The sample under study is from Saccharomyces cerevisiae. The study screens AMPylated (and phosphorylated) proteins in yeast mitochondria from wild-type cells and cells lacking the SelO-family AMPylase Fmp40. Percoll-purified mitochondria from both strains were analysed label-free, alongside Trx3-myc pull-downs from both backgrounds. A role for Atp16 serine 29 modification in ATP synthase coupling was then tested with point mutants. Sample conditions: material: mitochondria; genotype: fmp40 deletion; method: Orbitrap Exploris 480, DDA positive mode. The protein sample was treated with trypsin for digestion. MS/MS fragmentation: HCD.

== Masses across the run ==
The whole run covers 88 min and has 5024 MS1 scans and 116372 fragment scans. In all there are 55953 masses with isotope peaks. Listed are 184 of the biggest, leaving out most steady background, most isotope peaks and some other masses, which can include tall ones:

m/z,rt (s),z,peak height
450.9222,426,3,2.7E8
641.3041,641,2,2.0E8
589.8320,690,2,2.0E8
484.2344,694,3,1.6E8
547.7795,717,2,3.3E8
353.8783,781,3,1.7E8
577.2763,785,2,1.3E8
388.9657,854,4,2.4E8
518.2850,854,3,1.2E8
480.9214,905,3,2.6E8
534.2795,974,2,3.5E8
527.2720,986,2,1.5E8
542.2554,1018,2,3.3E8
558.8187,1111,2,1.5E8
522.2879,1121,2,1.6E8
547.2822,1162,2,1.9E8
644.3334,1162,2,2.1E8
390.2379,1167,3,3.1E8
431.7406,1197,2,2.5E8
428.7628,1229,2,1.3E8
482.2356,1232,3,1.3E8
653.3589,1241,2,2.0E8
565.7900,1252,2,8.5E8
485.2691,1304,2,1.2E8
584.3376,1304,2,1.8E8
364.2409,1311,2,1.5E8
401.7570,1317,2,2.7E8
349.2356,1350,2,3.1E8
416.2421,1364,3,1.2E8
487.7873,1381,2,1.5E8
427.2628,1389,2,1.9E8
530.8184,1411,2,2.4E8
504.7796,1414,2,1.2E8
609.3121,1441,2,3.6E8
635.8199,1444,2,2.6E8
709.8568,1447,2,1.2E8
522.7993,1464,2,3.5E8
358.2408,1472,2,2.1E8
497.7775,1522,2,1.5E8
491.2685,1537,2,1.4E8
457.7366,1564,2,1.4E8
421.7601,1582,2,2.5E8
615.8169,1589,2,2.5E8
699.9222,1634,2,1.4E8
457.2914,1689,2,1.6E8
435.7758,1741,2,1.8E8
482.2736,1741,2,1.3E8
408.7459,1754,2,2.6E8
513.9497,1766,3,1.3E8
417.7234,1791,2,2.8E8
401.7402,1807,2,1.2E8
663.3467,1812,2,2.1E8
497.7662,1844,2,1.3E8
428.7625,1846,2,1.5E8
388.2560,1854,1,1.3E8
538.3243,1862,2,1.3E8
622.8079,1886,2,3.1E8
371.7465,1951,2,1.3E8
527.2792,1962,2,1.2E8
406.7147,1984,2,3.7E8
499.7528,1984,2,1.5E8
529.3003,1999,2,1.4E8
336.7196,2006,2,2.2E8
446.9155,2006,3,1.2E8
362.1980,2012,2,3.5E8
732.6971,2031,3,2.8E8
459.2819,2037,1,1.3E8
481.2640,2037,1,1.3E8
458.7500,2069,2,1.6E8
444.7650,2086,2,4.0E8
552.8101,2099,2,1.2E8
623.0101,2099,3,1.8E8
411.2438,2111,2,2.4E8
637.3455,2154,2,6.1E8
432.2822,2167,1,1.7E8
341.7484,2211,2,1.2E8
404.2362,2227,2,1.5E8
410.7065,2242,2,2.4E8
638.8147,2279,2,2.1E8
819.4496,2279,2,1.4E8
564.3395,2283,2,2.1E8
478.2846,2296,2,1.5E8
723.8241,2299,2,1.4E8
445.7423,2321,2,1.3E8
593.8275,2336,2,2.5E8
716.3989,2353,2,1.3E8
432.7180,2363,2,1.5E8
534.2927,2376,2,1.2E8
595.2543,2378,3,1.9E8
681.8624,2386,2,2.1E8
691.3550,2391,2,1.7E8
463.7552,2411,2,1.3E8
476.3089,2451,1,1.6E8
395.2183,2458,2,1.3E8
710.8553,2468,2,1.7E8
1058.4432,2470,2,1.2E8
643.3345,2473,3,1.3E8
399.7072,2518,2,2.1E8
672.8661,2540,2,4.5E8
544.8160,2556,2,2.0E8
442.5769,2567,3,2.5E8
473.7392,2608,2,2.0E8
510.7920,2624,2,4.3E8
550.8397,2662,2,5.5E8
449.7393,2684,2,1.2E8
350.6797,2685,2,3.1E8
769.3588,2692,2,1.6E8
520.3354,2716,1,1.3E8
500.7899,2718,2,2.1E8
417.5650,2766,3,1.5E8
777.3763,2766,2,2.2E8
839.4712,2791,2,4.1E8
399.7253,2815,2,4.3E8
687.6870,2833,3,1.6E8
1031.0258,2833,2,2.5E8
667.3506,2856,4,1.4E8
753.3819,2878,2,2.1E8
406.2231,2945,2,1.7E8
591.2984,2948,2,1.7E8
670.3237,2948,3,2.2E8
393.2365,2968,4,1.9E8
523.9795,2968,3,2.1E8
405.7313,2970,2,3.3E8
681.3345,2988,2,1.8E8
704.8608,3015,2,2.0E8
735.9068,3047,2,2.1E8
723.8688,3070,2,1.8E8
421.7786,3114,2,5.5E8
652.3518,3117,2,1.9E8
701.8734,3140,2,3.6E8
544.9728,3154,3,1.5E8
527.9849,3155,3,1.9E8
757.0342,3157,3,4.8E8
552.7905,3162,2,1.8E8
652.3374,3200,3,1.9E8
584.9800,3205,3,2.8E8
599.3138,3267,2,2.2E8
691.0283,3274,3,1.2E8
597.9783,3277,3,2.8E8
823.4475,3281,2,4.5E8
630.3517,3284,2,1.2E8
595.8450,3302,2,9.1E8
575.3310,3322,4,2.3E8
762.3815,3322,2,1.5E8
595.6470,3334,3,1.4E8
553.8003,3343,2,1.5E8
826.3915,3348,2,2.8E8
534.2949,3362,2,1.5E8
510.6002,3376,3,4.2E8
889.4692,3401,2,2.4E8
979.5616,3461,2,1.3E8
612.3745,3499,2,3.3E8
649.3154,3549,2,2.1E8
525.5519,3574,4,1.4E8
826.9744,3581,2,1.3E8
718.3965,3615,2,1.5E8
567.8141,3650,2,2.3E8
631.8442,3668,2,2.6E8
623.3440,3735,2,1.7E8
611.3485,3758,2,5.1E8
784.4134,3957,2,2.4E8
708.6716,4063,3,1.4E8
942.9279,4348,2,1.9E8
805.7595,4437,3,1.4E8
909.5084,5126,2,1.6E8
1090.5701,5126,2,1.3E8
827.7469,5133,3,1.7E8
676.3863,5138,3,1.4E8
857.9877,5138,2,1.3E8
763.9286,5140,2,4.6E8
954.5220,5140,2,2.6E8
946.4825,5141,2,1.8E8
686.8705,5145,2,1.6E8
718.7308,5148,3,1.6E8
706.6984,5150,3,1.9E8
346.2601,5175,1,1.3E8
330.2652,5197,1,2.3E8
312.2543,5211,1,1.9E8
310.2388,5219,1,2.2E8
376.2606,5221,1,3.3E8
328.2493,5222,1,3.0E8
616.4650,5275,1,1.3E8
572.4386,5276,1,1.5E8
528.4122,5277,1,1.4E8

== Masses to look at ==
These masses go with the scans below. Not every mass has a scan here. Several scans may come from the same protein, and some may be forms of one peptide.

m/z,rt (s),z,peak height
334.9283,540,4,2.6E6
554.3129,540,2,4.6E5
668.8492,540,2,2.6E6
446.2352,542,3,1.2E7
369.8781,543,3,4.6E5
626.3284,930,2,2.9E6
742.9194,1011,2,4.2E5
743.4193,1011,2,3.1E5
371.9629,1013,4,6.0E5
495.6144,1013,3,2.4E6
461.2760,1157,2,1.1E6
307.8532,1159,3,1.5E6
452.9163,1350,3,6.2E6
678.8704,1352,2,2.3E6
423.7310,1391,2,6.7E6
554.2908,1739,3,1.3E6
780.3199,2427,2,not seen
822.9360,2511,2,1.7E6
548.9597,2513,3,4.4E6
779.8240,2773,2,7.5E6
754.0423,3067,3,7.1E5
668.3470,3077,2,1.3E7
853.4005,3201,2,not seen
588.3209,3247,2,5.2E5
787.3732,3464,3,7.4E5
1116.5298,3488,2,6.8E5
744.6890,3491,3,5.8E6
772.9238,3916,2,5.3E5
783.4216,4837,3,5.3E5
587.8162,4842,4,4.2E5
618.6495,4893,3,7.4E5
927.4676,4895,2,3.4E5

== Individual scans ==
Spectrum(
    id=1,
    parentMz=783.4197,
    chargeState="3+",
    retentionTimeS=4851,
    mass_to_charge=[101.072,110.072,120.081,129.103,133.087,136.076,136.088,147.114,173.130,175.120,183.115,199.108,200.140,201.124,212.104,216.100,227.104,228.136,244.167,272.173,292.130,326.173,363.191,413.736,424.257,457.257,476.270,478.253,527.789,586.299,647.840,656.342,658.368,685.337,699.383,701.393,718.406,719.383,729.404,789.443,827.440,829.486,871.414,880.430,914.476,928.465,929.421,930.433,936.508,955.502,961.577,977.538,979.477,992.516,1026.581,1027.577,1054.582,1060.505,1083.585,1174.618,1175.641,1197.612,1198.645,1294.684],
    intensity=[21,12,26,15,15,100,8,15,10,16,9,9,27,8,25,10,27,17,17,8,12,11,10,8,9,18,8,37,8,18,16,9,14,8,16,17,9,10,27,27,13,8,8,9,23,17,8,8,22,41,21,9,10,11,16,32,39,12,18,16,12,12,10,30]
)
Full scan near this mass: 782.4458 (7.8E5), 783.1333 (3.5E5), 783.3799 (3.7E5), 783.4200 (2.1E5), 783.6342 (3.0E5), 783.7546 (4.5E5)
Assigned peaks:
147.114 → y1 +K
363.191 → y3 +TD
476.270 → y4 +L
718.406 → y6 +EI
789.443 → y7 +A
936.508 → y8 +F
1083.585 → y9 +F
1197.612 → y10 +N
1294.684 → y11 +P
647.840 → y11(2+)
658.368 → b5
729.404 → b6 +A
413.736 → b7(2+) +P
955.502 → b8 +E
478.253 → b8(2+)
1054.582 → b9 +V
527.789 → b9(2+)
880.430 → b15(2+)
129.103 → y1-18
928.465 → b16-17(2+)
1026.581 → a9
1174.618 → precursor(2+)
326.173 → internal PEV
120.081 → imm(F)
Best match: RKFPEAPEVPNFFAEILTDK (secure)

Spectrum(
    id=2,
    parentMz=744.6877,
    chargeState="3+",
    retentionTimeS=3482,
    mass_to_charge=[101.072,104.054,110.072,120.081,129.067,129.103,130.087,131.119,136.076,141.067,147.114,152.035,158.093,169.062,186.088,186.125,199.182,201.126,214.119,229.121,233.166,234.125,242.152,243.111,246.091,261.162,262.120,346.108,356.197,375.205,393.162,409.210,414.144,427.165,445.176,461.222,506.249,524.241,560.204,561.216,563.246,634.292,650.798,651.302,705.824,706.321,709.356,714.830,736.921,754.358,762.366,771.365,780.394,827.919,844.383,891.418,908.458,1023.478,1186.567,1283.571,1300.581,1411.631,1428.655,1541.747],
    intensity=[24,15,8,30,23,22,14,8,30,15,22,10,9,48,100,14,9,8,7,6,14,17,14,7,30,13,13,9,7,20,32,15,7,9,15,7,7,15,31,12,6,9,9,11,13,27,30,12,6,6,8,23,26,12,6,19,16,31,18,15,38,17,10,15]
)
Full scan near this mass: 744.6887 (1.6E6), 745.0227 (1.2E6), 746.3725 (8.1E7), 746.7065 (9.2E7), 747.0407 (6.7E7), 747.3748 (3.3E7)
Assigned peaks:
147.114 → y1 +K
409.210 → y3 +FD
524.241 → y4 +D
709.356 → y6 +GK
780.394 → y7 +A
908.458 → y8 +Q
1023.478 → y9 +D
1186.567 → y10 +Y
1300.581 → y11 +N
650.798 → y11(2+)
1428.655 → y12 +Q
714.830 → y12(2+)
1541.747 → y13 +L
771.365 → y13(2+)
827.919 → y14(2+) +I
186.088 → b2 +GQ
129.103 → y1-18
130.087 → y1-17
891.418 → y8-17
1283.571 → y11-17
1411.631 → y12-17
705.824 → y12-18(2+)
706.321 → y12-17(2+)
762.366 → y13-18(2+)
169.062 → b2-17
414.144 → b4-17
561.216 → b5-17
158.093 → a2
129.067 → internal AG
186.125 → internal GK
233.166 → internal FI-28
234.125 → internal NF-28
242.152 → internal LQ
243.111 → internal QN
246.091 → internal MN
261.162 → internal FI
262.120 → internal NF
356.197 → internal LQN
375.205 → internal NFI
393.162 → internal MNF
506.249 → internal MNFI
101.072 → imm(Q)
104.054 → imm(M)
120.081 → imm(F)
136.076 → imm(Y)
651.302 → y11(2+) isotope
Best match: GQMNFILQNYDQAGKDFDK (secure)

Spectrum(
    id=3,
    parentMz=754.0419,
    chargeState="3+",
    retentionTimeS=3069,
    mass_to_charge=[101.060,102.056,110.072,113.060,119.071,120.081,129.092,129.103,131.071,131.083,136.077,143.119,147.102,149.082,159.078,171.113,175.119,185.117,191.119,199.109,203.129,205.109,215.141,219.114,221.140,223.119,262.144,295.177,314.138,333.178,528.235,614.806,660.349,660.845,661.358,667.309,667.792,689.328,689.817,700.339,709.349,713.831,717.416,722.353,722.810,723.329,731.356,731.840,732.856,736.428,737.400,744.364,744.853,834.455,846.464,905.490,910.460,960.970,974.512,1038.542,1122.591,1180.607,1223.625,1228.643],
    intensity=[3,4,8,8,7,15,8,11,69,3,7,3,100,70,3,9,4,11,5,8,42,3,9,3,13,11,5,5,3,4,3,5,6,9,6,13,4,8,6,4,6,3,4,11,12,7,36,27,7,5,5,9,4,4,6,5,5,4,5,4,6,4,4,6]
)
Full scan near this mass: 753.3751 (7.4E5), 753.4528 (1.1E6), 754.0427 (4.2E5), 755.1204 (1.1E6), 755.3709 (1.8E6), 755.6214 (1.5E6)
Assigned peaks:
175.119 → y1 +R
314.138 → y6-17(2+)
614.806 → y12-18(2+)
102.056 → imm(E)
120.081 → imm(F)
Best match: INLSEQTDLVDLFGADAPGER (outside chance); or LEPTDVDYVNAHATSTLLGDK picked at isotope +1 (outside chance)
The evidence is split between these peptides.

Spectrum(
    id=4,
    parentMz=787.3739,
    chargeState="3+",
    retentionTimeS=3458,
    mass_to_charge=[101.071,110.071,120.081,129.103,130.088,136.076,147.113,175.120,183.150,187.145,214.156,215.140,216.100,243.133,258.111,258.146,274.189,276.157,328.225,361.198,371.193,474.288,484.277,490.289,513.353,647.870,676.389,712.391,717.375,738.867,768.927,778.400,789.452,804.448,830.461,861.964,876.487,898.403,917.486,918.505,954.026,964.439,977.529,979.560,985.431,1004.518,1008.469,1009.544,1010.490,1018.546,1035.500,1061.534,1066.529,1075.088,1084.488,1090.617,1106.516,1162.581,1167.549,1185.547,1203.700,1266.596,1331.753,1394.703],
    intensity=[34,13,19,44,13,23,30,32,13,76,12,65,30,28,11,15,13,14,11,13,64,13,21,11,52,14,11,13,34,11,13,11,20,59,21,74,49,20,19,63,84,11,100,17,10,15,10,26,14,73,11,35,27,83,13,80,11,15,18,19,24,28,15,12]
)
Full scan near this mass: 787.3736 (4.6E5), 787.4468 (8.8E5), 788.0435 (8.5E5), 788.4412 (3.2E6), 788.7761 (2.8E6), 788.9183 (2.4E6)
Assigned peaks:
175.120 → y1 +R
361.198 → y2 +W
474.288 → y3 +L
717.375 → y5 +NE
830.461 → y6 +I
917.486 → y7 +S
1004.518 → y8 +S
1061.534 → y9 +G
1162.581 → y10 +T
216.100 → b2 +SQ
1084.488 → b19-18(2+)
101.071 → imm(Q)
110.071 → imm(H)
120.081 → imm(F)
136.076 → imm(Y)
Best match: SQYPHFSYSTTGSSINELWR (secure)

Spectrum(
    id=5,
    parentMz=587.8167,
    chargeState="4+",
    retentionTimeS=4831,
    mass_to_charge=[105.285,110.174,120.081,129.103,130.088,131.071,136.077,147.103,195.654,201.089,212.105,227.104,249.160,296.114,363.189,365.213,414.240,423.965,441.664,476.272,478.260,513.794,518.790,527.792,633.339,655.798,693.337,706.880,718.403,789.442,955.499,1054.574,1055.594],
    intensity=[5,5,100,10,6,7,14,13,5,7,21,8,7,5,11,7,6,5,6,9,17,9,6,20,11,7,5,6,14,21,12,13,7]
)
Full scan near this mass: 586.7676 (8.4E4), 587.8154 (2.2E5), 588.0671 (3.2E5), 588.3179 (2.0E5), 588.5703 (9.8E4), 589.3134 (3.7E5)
Same neutral mass as scan 1, at another charge and at about the same time. The peaks in common include that scan's b8, b8(2+), b9, b9(2+), y3, y4, y6 and y7.
Assigned peaks:
363.189 → y3 +TDK
476.272 → y4 +L
718.403 → y6 +EI
789.442 → y7 +A
365.213 → b6(2+)
955.499 → b8 +PE
478.260 → b8(2+)
1054.574 → b9 +V
527.792 → b9(2+)
633.339 → b11(2+) +PN
706.880 → b12(2+) +F
129.103 → y1-18
130.088 → y1-17
518.790 → b9-18(2+)
201.089 → internal EA
212.105 → internal PN
227.104 → internal PE
120.081 → imm(F)
Best match: RKFPEAPEVPNFFAEILTDK (probable)

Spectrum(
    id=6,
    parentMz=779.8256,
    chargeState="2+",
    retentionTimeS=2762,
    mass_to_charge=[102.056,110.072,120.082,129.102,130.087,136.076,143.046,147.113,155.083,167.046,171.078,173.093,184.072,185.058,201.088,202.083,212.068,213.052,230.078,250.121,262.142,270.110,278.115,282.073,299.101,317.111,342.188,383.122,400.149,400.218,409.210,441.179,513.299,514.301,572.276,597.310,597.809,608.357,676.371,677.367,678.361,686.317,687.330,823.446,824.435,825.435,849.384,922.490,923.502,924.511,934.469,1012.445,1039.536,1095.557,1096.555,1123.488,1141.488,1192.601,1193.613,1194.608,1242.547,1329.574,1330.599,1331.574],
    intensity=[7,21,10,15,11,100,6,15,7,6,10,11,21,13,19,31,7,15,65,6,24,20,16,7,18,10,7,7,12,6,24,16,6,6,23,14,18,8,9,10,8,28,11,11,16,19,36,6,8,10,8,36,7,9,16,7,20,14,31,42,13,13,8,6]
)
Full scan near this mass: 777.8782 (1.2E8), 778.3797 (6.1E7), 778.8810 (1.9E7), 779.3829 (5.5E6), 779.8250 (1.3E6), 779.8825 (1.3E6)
Assigned peaks:
147.113 → y1 +K
262.142 → y2 +D
409.210 → y3 +F
572.276 → y4 +Y
686.317 → y5 +N
849.384 → y6 +Y
1012.445 → y7 +Y
1141.488 → y8 +E
1242.547 → y9 +T
1329.574 → y10 +S
230.078 → b2 +ND
317.111 → b3 +S
129.102 → y1-18
130.087 → y1-17
1123.488 → y8-18
212.068 → b2-18
213.052 → b2-17
299.101 → b3-18
400.149 → b4-18
202.083 → a2
250.121 → internal YN-28
278.115 → internal YN
441.179 → internal YYN
102.056 → imm(E)
120.082 → imm(F)
136.076 → imm(Y)
Best match: NDSTEYYNYFDK (secure)

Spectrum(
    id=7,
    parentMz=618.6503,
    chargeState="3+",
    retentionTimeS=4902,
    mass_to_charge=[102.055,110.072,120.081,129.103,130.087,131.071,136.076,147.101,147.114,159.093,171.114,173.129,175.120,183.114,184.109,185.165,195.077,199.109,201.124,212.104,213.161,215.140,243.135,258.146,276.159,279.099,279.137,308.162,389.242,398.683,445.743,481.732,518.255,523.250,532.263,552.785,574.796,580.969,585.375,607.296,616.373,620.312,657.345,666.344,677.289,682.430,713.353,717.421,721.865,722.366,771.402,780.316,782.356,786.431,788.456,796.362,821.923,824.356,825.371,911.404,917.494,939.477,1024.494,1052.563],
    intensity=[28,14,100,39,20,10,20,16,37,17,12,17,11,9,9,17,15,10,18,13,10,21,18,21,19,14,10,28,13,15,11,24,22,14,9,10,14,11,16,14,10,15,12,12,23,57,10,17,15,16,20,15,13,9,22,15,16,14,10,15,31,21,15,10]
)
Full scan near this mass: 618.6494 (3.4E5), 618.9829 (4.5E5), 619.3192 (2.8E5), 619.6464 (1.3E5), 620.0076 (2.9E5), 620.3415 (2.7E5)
Assigned peaks:
147.114 → y1 +K
276.159 → y2 +E
389.242 → y3 +L
616.373 → y5 +NL
717.421 → y6 +T
788.456 → y7 +A
917.494 → y8 +E
721.865 → y12(2+)
771.402 → y13(2+) +V
821.923 → y14(2+) +T
212.104 → b2 +NP
677.289 → b6
824.356 → b7 +F
129.103 → y1-18
130.087 → y1-17
258.146 → y2-18
713.353 → y12-17(2+)
195.077 → b2-17
184.109 → a2
796.362 → a7
102.055 → imm(E)
120.081 → imm(F)
722.366 → y12(2+) isotope
Best match: NPTVENFIEATNLLEK plus a sodium ion in place of a proton (+21.982 Da), site not determined (probable)

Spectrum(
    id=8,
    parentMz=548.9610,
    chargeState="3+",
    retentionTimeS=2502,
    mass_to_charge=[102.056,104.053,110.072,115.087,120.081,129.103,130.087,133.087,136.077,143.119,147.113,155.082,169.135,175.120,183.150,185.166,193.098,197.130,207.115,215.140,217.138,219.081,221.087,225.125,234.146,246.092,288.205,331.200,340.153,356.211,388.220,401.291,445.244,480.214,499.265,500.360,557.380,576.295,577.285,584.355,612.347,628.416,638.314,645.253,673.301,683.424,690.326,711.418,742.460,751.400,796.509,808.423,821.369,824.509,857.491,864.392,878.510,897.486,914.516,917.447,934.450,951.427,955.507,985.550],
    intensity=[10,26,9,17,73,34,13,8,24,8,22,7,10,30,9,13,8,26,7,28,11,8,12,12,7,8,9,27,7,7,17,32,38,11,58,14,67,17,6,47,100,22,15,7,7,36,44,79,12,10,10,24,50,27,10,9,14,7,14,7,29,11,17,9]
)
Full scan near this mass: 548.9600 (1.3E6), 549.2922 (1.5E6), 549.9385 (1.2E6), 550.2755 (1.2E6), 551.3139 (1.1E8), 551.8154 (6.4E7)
Assigned peaks:
147.113 → y1 +K
234.146 → y2 +S
331.200 → y3 +P
388.220 → y4 +G
445.244 → y5 +G
690.326 → y7 +NM
821.369 → y8 +M
934.450 → y9 +L
499.265 → b5
612.347 → b6 +I
711.418 → b7 +V
356.211 → b7(2+)
824.509 → b8 +L
129.103 → y1-18
130.087 → y1-17
673.301 → y7-17
584.355 → a6
683.424 → a7
796.509 → a8
155.082 → internal GP
246.092 → internal MN
104.053 → imm(M)
Best match: RSPTGIVLMNMGGPSK (secure)

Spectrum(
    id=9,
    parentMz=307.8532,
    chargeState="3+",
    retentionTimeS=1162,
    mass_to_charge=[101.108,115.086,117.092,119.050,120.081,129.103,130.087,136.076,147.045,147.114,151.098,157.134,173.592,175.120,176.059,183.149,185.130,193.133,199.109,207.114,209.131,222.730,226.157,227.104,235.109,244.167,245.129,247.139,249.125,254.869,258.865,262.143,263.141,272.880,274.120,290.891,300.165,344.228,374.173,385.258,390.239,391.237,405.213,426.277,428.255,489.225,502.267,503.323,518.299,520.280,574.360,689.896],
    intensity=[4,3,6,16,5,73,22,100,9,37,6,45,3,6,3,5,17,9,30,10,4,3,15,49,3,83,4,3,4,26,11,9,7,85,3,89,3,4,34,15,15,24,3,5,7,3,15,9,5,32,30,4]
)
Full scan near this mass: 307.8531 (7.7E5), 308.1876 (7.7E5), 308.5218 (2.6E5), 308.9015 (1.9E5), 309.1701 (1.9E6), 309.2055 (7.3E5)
Assigned peaks:
147.114 → y1 +K
262.143 → y2 +D
390.239 → y3 +K
503.323 → y4 +L
574.360 → y5 +A
344.228 → y6(2+) +L
235.109 → b2 +YA
129.103 → y1-18
130.087 → y1-17
207.114 → a2
428.255 → internal ALKD
101.108 → imm(K)
136.076 → imm(Y)
Best match: YALALKDK (secure)

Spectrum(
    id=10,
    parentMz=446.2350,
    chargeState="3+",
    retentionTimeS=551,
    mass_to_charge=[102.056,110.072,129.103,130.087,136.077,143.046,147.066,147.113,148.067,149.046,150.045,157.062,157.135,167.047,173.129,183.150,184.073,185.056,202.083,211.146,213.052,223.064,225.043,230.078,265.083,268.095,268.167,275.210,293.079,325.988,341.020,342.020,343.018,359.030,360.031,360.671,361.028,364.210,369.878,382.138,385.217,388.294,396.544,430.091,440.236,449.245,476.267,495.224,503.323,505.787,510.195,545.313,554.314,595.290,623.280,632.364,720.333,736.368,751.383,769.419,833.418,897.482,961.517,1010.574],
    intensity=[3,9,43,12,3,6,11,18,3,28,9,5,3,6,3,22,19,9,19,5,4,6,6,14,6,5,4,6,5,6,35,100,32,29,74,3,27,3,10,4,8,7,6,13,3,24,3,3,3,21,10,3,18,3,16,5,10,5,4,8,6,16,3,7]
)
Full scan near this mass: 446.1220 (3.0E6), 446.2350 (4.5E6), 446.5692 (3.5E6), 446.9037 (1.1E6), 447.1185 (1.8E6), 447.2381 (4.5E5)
Assigned peaks:
147.113 → y1 +K
275.210 → y2 +K
388.294 → y3 +I
503.323 → y4 +D
632.364 → y5 +E
769.419 → y6 +H
385.217 → y6(2+)
897.482 → y8 +GA
449.245 → y8(2+)
1010.574 → y9 +L
505.787 → y9(2+)
554.314 → y10(2+) +P
369.878 → y10(3+)
230.078 → b2 +ND
129.103 → y1-18
130.087 → y1-17
545.313 → y10-18(2+)
213.052 → b2-17
202.083 → a2
440.236 → precursor-18(3+)
268.167 → internal PLG
382.138 → internal HED
476.267 → internal PLGAH
495.224 → internal HEDI
102.056 → imm(E)
110.072 → imm(H)
Best match: NDPLGAHEDIKK (secure)

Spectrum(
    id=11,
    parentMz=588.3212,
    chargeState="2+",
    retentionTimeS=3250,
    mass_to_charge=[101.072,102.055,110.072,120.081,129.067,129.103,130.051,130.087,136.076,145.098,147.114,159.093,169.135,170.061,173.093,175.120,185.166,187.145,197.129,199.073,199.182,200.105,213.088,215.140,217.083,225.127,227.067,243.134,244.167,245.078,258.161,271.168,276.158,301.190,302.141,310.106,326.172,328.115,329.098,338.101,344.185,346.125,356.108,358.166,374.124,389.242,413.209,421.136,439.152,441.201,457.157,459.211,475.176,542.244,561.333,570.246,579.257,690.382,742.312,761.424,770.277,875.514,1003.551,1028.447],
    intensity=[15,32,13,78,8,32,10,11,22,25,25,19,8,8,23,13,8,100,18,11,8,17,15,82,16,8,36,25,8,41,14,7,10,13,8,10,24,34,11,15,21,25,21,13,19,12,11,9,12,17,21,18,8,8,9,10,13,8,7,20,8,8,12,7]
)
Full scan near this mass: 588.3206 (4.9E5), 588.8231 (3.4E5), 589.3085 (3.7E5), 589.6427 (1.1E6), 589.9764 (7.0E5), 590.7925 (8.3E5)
Assigned peaks:
147.114 → y1 +K
244.167 → y2 +P
301.190 → y3 +G
561.333 → y5 +FL
690.382 → y6 +E
761.424 → y7 +A
1003.551 → y9 +EI
173.093 → b2 +TA
129.103 → y1-18
130.087 → y1-17
145.098 → a2
102.055 → imm(E)
120.081 → imm(F)
Best match: TAEIAEFLGPK (probable)

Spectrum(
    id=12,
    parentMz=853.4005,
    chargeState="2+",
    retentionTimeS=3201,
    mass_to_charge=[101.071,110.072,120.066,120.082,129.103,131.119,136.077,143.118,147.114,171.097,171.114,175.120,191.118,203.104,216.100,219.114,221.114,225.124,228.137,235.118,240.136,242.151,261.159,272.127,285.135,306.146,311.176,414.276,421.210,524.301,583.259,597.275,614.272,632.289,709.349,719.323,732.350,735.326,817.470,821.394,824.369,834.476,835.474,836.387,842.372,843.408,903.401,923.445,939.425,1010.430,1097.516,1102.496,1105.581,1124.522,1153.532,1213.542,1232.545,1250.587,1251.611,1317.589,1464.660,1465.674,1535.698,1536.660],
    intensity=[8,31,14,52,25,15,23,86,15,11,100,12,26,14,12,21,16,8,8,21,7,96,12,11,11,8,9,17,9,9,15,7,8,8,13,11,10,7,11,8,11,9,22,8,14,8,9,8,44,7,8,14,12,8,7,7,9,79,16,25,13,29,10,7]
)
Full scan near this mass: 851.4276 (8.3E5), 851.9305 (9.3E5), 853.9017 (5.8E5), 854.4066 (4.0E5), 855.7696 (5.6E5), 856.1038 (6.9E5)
Assigned peaks:
120.066 → y1 +T
221.114 → y2 +T
842.372 → y7
939.425 → y8 +P
1102.496 → y9 +Y
1317.589 → y11 +SQ
1464.660 → y12 +F
1535.698 → y13 +A
171.114 → b2 +AV
242.151 → b3 +A
203.104 → y2-18
824.369 → y7-18
143.118 → a2
191.118 → internal AF-28
216.100 → internal SQ
219.114 → internal AF
235.118 → internal PH
285.135 → internal HF
306.146 → internal AFS
632.289 → internal PHFSY
719.323 → internal PHFSYS
101.071 → imm(Q)
110.072 → imm(H)
120.082 → imm(F)
136.077 → imm(Y)
Best match: AVAFSQYPHFSYSTT (secure)

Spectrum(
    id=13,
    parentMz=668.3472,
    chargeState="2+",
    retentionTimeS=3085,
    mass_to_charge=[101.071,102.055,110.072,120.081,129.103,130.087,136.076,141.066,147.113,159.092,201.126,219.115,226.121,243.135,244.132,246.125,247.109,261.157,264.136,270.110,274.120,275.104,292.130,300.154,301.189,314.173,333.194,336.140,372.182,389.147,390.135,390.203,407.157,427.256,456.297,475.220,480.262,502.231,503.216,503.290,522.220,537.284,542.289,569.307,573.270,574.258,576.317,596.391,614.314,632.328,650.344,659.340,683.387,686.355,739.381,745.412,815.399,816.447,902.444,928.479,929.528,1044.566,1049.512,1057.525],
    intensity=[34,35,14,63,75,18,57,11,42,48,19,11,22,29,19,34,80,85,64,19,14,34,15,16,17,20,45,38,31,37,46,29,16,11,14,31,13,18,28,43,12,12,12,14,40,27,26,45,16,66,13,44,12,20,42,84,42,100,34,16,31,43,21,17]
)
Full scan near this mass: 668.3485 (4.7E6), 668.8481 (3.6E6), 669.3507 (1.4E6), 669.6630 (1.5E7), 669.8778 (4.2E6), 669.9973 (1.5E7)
Assigned peaks:
147.113 → y1 +K
261.157 → y2 +N
390.203 → y3 +E
503.290 → y4 +L
632.328 → y5 +E
745.412 → y6 +I
816.447 → y7 +A
929.528 → y8 +L
1044.566 → y9 +D
292.130 → b2 +QY
407.157 → b3 +D
129.103 → y1-18
130.087 → y1-17
244.132 → y2-17
614.314 → y5-18
274.120 → b2-18
275.104 → b2-17
389.147 → b3-18
390.135 → b3-17
502.231 → b4-18
503.216 → b4-17
573.270 → b5-18
574.258 → b5-17
686.355 → b6-18
815.399 → b7-18
928.479 → b8-18
1057.525 → b9-18
101.071 → a1
264.136 → a2
659.340 → precursor-18(2+)
243.135 → internal IE
300.154 → internal DLA
314.173 → internal AIE
427.256 → internal LAIE
102.055 → imm(E)
136.076 → imm(Y)
Best match: QYDLAIELENK (secure)

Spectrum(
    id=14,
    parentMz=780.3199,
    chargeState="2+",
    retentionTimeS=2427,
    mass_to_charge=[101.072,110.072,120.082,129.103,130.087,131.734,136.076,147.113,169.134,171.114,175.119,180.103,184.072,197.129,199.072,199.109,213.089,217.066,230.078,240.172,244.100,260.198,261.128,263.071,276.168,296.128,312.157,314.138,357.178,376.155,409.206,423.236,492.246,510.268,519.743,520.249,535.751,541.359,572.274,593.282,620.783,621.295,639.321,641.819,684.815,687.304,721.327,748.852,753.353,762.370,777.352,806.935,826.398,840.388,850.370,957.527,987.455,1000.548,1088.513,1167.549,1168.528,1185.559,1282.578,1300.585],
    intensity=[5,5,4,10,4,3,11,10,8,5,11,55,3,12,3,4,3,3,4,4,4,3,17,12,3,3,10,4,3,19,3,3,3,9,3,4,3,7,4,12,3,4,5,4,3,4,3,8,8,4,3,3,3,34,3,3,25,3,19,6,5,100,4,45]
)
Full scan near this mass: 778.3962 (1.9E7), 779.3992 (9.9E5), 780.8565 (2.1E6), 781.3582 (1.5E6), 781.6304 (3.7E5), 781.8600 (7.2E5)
Against scan 6, this peptide measures about 0.99 Da heavier. Shared peaks include scan 6's b2, y1, y3 and y4. Moved by the same mass: scan 6's y5 to 687.304, y6 to 850.370.
Assigned peaks:
147.113 → y1 +K
409.206 → y3 +FD
572.274 → y4 +Y
687.304 → y5 +N(deam)
850.370 → y6 +Y
230.078 → b2 +ND
129.103 → y1-18
130.087 → y1-17
120.082 → imm(F)
136.076 → imm(Y)
Best match: NDSTEYYN(deam)YFDK (favoured)

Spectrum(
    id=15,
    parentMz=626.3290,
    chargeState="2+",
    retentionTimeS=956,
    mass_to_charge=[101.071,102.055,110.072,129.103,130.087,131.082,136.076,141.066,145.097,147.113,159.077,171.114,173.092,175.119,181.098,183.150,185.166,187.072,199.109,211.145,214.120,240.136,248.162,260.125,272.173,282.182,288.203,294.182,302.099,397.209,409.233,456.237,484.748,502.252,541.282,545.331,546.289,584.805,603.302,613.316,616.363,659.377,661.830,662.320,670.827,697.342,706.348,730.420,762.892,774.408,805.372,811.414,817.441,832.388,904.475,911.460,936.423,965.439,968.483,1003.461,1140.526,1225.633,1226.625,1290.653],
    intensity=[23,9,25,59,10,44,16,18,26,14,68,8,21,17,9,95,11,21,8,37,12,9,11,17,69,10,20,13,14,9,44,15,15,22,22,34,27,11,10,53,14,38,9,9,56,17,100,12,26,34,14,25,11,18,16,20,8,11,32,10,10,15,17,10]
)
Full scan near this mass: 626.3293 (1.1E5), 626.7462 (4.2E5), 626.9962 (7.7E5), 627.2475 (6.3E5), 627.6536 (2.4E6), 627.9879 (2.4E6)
Assigned peaks: no ion series assigned
Best match: no reliable match

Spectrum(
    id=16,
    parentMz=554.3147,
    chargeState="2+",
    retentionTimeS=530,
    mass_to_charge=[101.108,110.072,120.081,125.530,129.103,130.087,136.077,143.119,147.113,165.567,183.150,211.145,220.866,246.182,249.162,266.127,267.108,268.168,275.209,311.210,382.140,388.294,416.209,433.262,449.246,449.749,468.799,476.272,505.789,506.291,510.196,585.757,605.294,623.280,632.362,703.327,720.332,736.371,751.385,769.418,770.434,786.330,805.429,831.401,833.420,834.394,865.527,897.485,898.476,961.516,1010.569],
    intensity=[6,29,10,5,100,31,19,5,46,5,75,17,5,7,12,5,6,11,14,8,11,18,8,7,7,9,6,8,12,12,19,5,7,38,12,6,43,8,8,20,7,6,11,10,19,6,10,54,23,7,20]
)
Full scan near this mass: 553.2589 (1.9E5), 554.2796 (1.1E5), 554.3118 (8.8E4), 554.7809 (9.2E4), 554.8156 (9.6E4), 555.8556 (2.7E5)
Against scan 10, this peptide measures about 229.07 Da lighter. The two peak together, so the shorter may have broken off the longer in the ion source. Shared peaks include that scan's y2, y3, y5, y6, y8, y8(2+), y9 and y9(2+).
Assigned peaks:
147.113 → y1 +K
275.209 → y2 +K
388.294 → y3 +I
632.362 → y5 +ED
769.418 → y6 +H
897.485 → y8 +GA
449.246 → y8(2+)
1010.569 → y9 +L
505.789 → y9(2+)
211.145 → b2 +PL
268.168 → b3 +G
720.332 → b7
833.420 → b8 +I
961.516 → b9 +K
129.103 → y1-18
130.087 → y1-17
183.150 → a2
805.429 → a8
266.127 → internal GAH
382.140 → internal HED
101.108 → imm(K)
110.072 → imm(H)
506.291 → y9(2+) isotope
Best match: PLGAHEDIKK (secure)

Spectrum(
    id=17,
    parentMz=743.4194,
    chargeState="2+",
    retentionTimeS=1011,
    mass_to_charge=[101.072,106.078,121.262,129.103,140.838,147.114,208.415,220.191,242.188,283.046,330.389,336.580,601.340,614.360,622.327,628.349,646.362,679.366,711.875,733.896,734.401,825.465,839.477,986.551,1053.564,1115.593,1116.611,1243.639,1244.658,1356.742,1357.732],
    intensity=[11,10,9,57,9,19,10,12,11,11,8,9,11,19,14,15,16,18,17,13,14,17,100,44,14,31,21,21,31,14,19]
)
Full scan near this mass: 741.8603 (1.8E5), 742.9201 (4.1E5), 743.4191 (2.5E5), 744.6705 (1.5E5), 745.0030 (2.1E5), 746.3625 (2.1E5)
Assigned peaks:
147.114 → y1 +K
614.360 → y5
839.477 → y7 +PQ
986.551 → y8 +F
1115.593 → y9 +E
1243.639 → y10 +Q
622.327 → y10(2+)
1356.742 → y11 +L
242.188 → b2 +KL
646.362 → b5 +QEF
129.103 → y1-18
628.349 → b5-18
734.401 → precursor-17(2+)
101.072 → imm(Q)
Best match: KLQEFPQPVRDK picked at isotope +1 (secure)

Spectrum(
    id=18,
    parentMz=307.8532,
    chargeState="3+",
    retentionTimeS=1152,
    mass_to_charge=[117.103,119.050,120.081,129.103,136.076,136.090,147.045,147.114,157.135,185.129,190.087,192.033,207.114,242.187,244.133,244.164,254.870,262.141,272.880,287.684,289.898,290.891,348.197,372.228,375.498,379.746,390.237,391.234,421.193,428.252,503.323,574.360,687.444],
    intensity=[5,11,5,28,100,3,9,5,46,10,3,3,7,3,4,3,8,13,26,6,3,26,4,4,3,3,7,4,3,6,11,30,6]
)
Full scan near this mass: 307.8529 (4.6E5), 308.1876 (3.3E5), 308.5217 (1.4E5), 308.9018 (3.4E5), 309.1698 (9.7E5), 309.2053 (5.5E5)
The same precursor as scan 9 and at about the same time. The peaks in common include scan 9's y1, y2, y3, y4 and y5.
Assigned peaks:
147.114 → y1 +K
262.141 → y2 +D
390.237 → y3 +K
503.323 → y4 +L
574.360 → y5 +A
287.684 → y5(2+)
687.444 → y6 +L
379.746 → y7(2+) +A
348.197 → b3 +YAL
129.103 → y1-18
244.133 → y2-18
372.228 → y3-18
207.114 → a2
157.135 → internal AL-28
185.129 → internal AL
242.187 → internal LK
428.252 → internal ALKD
136.076 → imm(Y)
Best match: YALALKDK (secure)

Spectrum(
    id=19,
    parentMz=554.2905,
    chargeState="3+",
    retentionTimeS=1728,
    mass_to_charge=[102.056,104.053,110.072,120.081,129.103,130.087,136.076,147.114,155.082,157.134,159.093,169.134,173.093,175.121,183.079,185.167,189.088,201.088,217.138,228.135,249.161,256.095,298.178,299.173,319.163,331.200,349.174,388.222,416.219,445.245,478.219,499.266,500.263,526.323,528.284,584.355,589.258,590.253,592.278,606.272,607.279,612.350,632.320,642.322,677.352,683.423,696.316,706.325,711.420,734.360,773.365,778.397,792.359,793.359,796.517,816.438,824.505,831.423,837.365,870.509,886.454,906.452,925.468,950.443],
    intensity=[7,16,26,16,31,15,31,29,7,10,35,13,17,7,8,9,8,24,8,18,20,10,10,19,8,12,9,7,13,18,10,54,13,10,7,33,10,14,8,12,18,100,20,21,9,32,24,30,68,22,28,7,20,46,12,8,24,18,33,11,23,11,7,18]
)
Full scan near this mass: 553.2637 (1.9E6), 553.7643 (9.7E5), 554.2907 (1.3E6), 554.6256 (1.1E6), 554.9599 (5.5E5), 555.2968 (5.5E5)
Against scan 8, the neutral mass is about 15.99 Da heavier. Recurring here: that scan's b5, b6, b7, b8, y1, y3, y4 and y5. Moved by the same mass: scan 8's y7 to 706.325, y8 to 837.365, y9 to 950.443.
Assigned peaks:
147.114 → y1 +K
331.200 → y3 +PS
388.222 → y4 +G
445.245 → y5 +G
592.278 → y6 +M(ox)
706.325 → y7 +N
837.365 → y8 +M
950.443 → y9 +L
499.266 → b5
612.350 → b6 +I
711.420 → b7 +V
824.505 → b8 +L
129.103 → y1-18
130.087 → y1-17
528.284 → y6-64
642.322 → y7-64
773.365 → y8-64
886.454 → y9-64
584.355 → a6
683.423 → a7
104.053 → imm(M)
Best match: RSPTGIVLMNM(ox)GGPSK (secure)

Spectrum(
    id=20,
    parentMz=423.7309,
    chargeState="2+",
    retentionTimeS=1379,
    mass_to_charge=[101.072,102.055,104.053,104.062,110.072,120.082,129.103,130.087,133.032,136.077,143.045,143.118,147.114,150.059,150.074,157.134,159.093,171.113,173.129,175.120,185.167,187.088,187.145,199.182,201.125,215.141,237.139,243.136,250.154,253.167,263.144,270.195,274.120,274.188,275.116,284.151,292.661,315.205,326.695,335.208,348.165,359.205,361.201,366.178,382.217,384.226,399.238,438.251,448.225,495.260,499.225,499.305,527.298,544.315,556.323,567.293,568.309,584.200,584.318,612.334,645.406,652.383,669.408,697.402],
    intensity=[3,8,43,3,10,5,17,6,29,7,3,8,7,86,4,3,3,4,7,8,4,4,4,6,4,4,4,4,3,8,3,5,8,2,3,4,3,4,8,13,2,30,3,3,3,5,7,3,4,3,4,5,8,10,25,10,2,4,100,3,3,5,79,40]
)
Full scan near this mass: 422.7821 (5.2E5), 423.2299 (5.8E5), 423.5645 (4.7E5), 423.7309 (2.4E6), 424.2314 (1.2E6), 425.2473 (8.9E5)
Assigned peaks:
150.059 → y1 +M
263.144 → y2 +L
448.225 → y4 +QG
270.195 → b2 +LR
399.238 → b3 +E
527.298 → b4 +Q
584.318 → b5 +G
292.661 → b5(2+)
697.402 → b6 +L
253.167 → b2-17
567.293 → b5-17
284.151 → b5-17(2+)
499.305 → a4
556.323 → a5
669.408 → a6
143.118 → internal GL-28
171.113 → internal GL
101.072 → imm(Q)
102.055 → imm(E)
104.053 → imm(M)
Best match: LREQGLM (probable)

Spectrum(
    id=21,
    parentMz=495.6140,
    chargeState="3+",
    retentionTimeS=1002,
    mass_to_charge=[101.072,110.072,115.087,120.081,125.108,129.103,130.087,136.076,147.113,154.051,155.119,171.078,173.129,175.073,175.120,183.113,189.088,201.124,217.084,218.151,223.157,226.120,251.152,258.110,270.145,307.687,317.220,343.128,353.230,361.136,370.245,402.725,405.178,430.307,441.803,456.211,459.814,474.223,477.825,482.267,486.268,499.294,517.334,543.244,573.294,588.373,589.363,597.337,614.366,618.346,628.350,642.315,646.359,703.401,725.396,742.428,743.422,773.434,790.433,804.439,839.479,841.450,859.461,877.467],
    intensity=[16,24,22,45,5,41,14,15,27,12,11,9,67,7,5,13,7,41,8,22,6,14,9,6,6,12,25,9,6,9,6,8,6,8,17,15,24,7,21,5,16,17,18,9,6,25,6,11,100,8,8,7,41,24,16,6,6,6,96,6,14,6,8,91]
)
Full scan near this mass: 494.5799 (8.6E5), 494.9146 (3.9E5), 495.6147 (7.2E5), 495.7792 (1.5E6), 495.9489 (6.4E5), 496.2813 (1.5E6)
Assigned peaks:
147.113 → y1 +K
614.366 → y5
307.687 → y5(2+)
742.428 → y6 +Q
839.479 → y7 +P
370.245 → b3 +KLQ
499.294 → b4 +E
646.359 → b5 +F
743.422 → b6 +P
129.103 → y1-18
130.087 → y1-17
597.337 → y5-17
482.267 → b4-17
628.350 → b5-18
725.396 → b6-18
353.230 → internal PVR
405.178 → internal QEF
101.072 → imm(Q)
120.081 → imm(F)
Best match: KLQEFPQPVRDK (secure)
Looks chimeric with: LSSDASIVAK, charge 2, m/z 495.78; its peaks: b2 201.124, y2 218.151, y3 317.220, y4 430.307, b5 474.223, y5 517.334, y6 588.373, y7 703.401, y8 790.433, y9 877.467

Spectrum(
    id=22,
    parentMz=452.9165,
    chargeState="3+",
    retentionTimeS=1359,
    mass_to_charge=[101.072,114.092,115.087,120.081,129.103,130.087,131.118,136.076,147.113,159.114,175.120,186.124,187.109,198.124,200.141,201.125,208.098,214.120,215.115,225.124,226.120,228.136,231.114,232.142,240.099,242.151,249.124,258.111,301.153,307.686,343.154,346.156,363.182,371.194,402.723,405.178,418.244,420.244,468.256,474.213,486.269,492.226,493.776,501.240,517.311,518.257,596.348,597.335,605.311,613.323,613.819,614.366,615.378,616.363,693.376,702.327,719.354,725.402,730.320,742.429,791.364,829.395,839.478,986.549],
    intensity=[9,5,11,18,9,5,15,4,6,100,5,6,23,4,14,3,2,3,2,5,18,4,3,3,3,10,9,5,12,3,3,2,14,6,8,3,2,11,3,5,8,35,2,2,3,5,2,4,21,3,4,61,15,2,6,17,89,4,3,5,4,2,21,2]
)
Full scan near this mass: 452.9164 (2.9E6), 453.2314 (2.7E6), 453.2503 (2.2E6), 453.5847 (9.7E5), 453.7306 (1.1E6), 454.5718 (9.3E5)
Compared with scan 21, this peptide measures about 128.09 Da lighter. Recurring here: that scan's y1, y5, y5(2+), y6 and y7. Moved by the same mass: scan 21's b3 to 242.151 (b2 here), b4 to 371.194 (b3 here).
Assigned peaks:
147.113 → y1 +K
418.244 → y3 +RD
517.311 → y4 +V
614.366 → y5 +P
307.686 → y5(2+)
742.429 → y6 +Q
839.478 → y7 +P
420.244 → y7(2+)
986.549 → y8 +F
493.776 → y8(2+)
242.151 → b2 +LQ
371.194 → b3 +E
129.103 → y1-18
130.087 → y1-17
597.335 → y5-17
725.402 → y6-17
613.323 → y10-18(2+)
613.819 → y10-17(2+)
225.124 → b2-17
501.240 → b4-17
405.178 → internal QEF
468.256 → internal PVRD
693.376 → internal PQPVRD
101.072 → imm(Q)
120.081 → imm(F)
Best match: LQEFPQPVRDK (secure)
Looks chimeric with: SVNIEMGR, charge 2, m/z 453.23; its peaks: y1 175.120, b2 187.109, y2 232.142, b3 301.153, y3 363.182, y4 492.226, y5 605.311, y6 719.354

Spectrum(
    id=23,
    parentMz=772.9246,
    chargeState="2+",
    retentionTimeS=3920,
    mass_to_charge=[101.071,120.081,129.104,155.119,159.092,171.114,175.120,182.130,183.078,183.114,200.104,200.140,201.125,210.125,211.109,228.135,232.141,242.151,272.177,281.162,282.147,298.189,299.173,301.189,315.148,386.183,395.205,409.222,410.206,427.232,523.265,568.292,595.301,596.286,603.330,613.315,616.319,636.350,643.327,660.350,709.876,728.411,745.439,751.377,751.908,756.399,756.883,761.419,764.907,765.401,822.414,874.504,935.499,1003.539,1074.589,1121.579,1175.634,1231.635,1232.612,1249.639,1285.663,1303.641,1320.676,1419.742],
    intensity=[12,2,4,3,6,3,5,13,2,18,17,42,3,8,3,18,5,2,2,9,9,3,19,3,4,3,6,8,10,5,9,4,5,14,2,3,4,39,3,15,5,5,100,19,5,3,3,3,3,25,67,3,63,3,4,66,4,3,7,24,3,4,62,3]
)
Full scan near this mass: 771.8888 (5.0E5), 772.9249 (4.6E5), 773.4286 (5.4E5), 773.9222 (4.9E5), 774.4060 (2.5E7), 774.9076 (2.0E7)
Against scan 11, this peptide measures about 369.21 Da heavier. Recurring here: that scan's y3, y7 and y9.
Assigned peaks:
301.189 → y3 +GPK
761.419 → y7
874.504 → y8 +I
1003.539 → y9 +E
1074.589 → y10 +A
1175.634 → y11 +T
171.114 → b2 +LG
242.151 → b3 +A
129.104 → y1-18
101.071 → imm(Q)
120.081 → imm(F)
Best match: LGAQTAEIAEFLGPK (favoured)

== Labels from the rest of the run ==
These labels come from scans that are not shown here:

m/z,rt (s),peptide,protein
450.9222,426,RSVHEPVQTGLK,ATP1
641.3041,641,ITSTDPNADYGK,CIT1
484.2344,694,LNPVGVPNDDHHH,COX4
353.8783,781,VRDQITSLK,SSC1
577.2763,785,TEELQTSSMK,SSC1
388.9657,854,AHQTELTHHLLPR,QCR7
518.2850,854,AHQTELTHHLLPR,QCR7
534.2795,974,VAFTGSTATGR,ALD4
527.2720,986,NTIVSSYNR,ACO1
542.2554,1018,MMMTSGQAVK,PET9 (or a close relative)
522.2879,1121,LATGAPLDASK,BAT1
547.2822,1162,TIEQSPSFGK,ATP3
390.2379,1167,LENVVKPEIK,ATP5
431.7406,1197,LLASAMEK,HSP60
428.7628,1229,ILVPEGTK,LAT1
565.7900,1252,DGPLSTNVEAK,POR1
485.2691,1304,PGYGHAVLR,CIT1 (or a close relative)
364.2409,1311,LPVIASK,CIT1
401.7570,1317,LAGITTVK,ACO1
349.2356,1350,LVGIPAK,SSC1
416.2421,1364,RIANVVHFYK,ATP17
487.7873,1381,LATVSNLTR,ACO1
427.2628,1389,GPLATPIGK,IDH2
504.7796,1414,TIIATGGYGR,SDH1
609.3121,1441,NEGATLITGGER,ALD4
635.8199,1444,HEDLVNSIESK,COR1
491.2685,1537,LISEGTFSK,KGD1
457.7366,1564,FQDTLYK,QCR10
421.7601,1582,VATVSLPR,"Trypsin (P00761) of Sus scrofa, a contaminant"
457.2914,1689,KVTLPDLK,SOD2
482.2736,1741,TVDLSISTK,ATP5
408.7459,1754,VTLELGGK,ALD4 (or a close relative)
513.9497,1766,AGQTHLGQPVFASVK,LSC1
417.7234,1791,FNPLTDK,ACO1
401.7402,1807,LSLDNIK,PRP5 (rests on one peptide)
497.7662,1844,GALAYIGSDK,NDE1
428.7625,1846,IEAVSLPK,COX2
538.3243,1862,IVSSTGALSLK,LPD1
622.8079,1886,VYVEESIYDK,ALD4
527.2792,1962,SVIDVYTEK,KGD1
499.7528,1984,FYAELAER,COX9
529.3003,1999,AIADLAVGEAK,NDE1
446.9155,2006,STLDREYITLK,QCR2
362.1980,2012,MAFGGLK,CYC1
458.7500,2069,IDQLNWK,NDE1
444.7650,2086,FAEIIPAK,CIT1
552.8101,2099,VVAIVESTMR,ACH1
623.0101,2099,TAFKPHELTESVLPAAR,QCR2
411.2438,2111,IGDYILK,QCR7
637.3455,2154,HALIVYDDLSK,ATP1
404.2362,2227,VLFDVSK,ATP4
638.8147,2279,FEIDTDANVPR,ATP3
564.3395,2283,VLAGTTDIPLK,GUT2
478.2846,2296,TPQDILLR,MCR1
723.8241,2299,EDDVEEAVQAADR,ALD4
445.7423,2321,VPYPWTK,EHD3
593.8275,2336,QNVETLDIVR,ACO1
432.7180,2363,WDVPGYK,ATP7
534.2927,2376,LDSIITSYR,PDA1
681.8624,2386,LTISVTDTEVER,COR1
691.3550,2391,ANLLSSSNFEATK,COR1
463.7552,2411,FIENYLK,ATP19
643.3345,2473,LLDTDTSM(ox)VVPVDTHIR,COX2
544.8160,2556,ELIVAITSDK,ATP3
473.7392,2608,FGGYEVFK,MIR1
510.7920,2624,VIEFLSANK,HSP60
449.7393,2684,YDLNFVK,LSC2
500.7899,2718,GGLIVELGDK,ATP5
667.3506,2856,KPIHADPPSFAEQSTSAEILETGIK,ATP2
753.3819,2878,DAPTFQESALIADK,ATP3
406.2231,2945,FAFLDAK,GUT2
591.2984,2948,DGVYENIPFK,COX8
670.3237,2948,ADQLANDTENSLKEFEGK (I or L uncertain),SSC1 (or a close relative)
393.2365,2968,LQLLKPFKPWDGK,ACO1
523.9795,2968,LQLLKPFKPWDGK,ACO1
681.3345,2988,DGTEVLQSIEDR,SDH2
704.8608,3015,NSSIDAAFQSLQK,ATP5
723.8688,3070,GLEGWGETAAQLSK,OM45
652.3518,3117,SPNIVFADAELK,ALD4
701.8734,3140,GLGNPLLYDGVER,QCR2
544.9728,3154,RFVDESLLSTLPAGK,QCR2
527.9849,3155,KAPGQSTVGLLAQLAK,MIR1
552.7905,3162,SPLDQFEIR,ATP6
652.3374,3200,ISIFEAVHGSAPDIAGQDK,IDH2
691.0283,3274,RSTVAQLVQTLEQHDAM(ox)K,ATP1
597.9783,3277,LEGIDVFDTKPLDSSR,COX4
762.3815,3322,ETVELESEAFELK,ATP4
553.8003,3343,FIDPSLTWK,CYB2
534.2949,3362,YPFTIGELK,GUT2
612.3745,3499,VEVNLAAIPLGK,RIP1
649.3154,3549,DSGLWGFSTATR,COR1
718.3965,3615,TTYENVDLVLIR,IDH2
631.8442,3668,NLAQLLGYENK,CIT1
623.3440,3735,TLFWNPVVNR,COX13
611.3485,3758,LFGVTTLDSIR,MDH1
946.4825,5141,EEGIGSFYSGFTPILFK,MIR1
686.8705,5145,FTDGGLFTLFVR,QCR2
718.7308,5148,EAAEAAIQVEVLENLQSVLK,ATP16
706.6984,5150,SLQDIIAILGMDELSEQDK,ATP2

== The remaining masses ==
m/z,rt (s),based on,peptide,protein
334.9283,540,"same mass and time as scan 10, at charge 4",NDPLGAHEDIKK,TOM70
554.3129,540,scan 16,PLGAHEDIKK,TOM70
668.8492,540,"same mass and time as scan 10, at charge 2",NDPLGAHEDIKK,TOM70
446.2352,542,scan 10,NDPLGAHEDIKK,TOM70
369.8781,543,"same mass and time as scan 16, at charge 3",PLGAHEDIKK,TOM70
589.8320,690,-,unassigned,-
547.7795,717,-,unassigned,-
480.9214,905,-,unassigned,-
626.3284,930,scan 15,unassigned,-
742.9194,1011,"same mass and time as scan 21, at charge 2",KLQEFPQPVRDK,HEM15
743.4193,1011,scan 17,KLQEFPQPVRDK picked at isotope +1,HEM15
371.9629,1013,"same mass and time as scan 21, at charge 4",KLQEFPQPVRDK,HEM15
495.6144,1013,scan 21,KLQEFPQPVRDK,HEM15
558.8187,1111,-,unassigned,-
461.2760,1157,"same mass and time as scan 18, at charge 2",YALALKDK,TOM70
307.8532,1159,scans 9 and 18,YALALKDK,TOM70
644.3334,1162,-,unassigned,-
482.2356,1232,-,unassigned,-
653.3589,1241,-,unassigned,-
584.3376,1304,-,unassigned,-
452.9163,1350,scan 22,LQEFPQPVRDK,HEM15
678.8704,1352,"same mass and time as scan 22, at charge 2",LQEFPQPVRDK,HEM15
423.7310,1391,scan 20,LREQGLM,TOM70
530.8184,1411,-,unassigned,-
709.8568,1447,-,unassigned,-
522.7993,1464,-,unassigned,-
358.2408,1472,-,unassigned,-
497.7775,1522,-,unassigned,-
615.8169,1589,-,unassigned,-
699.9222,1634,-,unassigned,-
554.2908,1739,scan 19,RSPTGIVLMNM(ox)GGPSK,HEM15
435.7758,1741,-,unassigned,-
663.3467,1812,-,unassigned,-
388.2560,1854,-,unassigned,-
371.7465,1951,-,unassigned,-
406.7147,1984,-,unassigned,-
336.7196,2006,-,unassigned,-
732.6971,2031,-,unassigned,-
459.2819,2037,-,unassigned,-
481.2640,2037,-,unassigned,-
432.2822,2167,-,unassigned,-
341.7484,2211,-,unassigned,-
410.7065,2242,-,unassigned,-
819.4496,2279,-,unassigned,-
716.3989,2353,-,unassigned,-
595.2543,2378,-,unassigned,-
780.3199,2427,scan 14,NDSTEYYN(deam)YFDK (uncertain),"TOM70, if the peptide is right"
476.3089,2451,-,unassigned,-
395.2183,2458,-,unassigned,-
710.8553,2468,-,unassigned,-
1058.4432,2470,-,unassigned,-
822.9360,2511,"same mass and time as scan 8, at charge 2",RSPTGIVLMNMGGPSK,HEM15
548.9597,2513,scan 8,RSPTGIVLMNMGGPSK,HEM15
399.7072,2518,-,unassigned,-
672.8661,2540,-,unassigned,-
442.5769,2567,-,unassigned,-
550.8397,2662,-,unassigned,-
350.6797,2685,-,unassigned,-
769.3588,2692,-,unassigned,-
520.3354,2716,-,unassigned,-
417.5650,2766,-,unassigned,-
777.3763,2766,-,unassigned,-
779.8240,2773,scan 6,NDSTEYYNYFDK,TOM70
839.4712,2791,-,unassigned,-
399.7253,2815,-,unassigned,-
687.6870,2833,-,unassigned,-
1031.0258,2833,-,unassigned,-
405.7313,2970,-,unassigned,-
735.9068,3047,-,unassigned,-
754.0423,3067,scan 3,INLSEQTDLVDLFGADAPGER (only a guess),"MDN1, if the peptide is right"
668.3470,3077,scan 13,QYDLAIELENK,TOM70
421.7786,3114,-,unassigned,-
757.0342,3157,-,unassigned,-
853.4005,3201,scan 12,AVAFSQYPHFSYSTT,HEM15
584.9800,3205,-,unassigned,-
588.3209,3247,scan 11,TAEIAEFLGPK,HEM15
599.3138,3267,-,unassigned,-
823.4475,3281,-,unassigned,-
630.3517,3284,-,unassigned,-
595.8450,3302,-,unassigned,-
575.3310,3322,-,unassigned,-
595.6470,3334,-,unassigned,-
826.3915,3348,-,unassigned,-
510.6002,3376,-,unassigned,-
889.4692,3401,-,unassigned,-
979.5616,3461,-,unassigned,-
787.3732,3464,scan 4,SQYPHFSYSTTGSSINELWR,HEM15
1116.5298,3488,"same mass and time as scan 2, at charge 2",GQMNFILQNYDQAGKDFDK,TOM70
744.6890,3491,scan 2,GQMNFILQNYDQAGKDFDK,TOM70
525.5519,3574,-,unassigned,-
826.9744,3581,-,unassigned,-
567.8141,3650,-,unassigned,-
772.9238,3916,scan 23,LGAQTAEIAEFLGPK (uncertain),"HEM15, if the peptide is right"
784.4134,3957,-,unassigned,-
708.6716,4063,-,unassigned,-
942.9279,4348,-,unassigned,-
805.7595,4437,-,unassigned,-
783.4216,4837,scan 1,RKFPEAPEVPNFFAEILTDK,TOM70
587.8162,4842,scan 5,RKFPEAPEVPNFFAEILTDK,TOM70
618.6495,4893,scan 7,NPTVENFIEATNLLEK + a sodium ion in place of a proton (+21.982 Da) (site open),TOM70
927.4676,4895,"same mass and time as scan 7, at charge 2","NPTVENFIEATNLLEK plus a sodium ion in place of a proton (+21.982 Da), site not determined",TOM70
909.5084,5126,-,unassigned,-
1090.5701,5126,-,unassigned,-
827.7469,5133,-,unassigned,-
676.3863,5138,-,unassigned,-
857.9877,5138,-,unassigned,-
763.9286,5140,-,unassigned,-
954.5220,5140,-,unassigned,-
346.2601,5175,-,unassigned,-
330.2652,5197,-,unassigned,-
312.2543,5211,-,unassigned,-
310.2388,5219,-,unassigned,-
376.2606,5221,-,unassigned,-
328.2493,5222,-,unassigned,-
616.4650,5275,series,"likely an ethoxylated polymer, in a series with steps of C2H4O",-
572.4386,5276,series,"likely an ethoxylated polymer, in a series with steps of C2H4O",-
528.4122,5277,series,"likely an ethoxylated polymer, in a series with steps of C2H4O",-

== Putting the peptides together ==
- Scans 1, 2, 5, 6, 7, 9, 10, 13, 16, 18 and 20: 9 peptides of Mitochondrial import receptor subunit TOM70 (TOM70, P07213). These scans cover residues 98-105, 344-355, 377-388, 404-422, 459-478, 487-497, 518-533 and 611-617 of its 617 residues. Scan 14 may belong here too.
- Scans 4, 8, 11, 12, 17, 19, 21 and 22: 6 peptides of Ferrochelatase, mitochondrial (HEM15, P16622). These scans cover residues 36-51, 157-180, 216-227 and 287-297 of its 393 residues. Scan 23 may belong here too.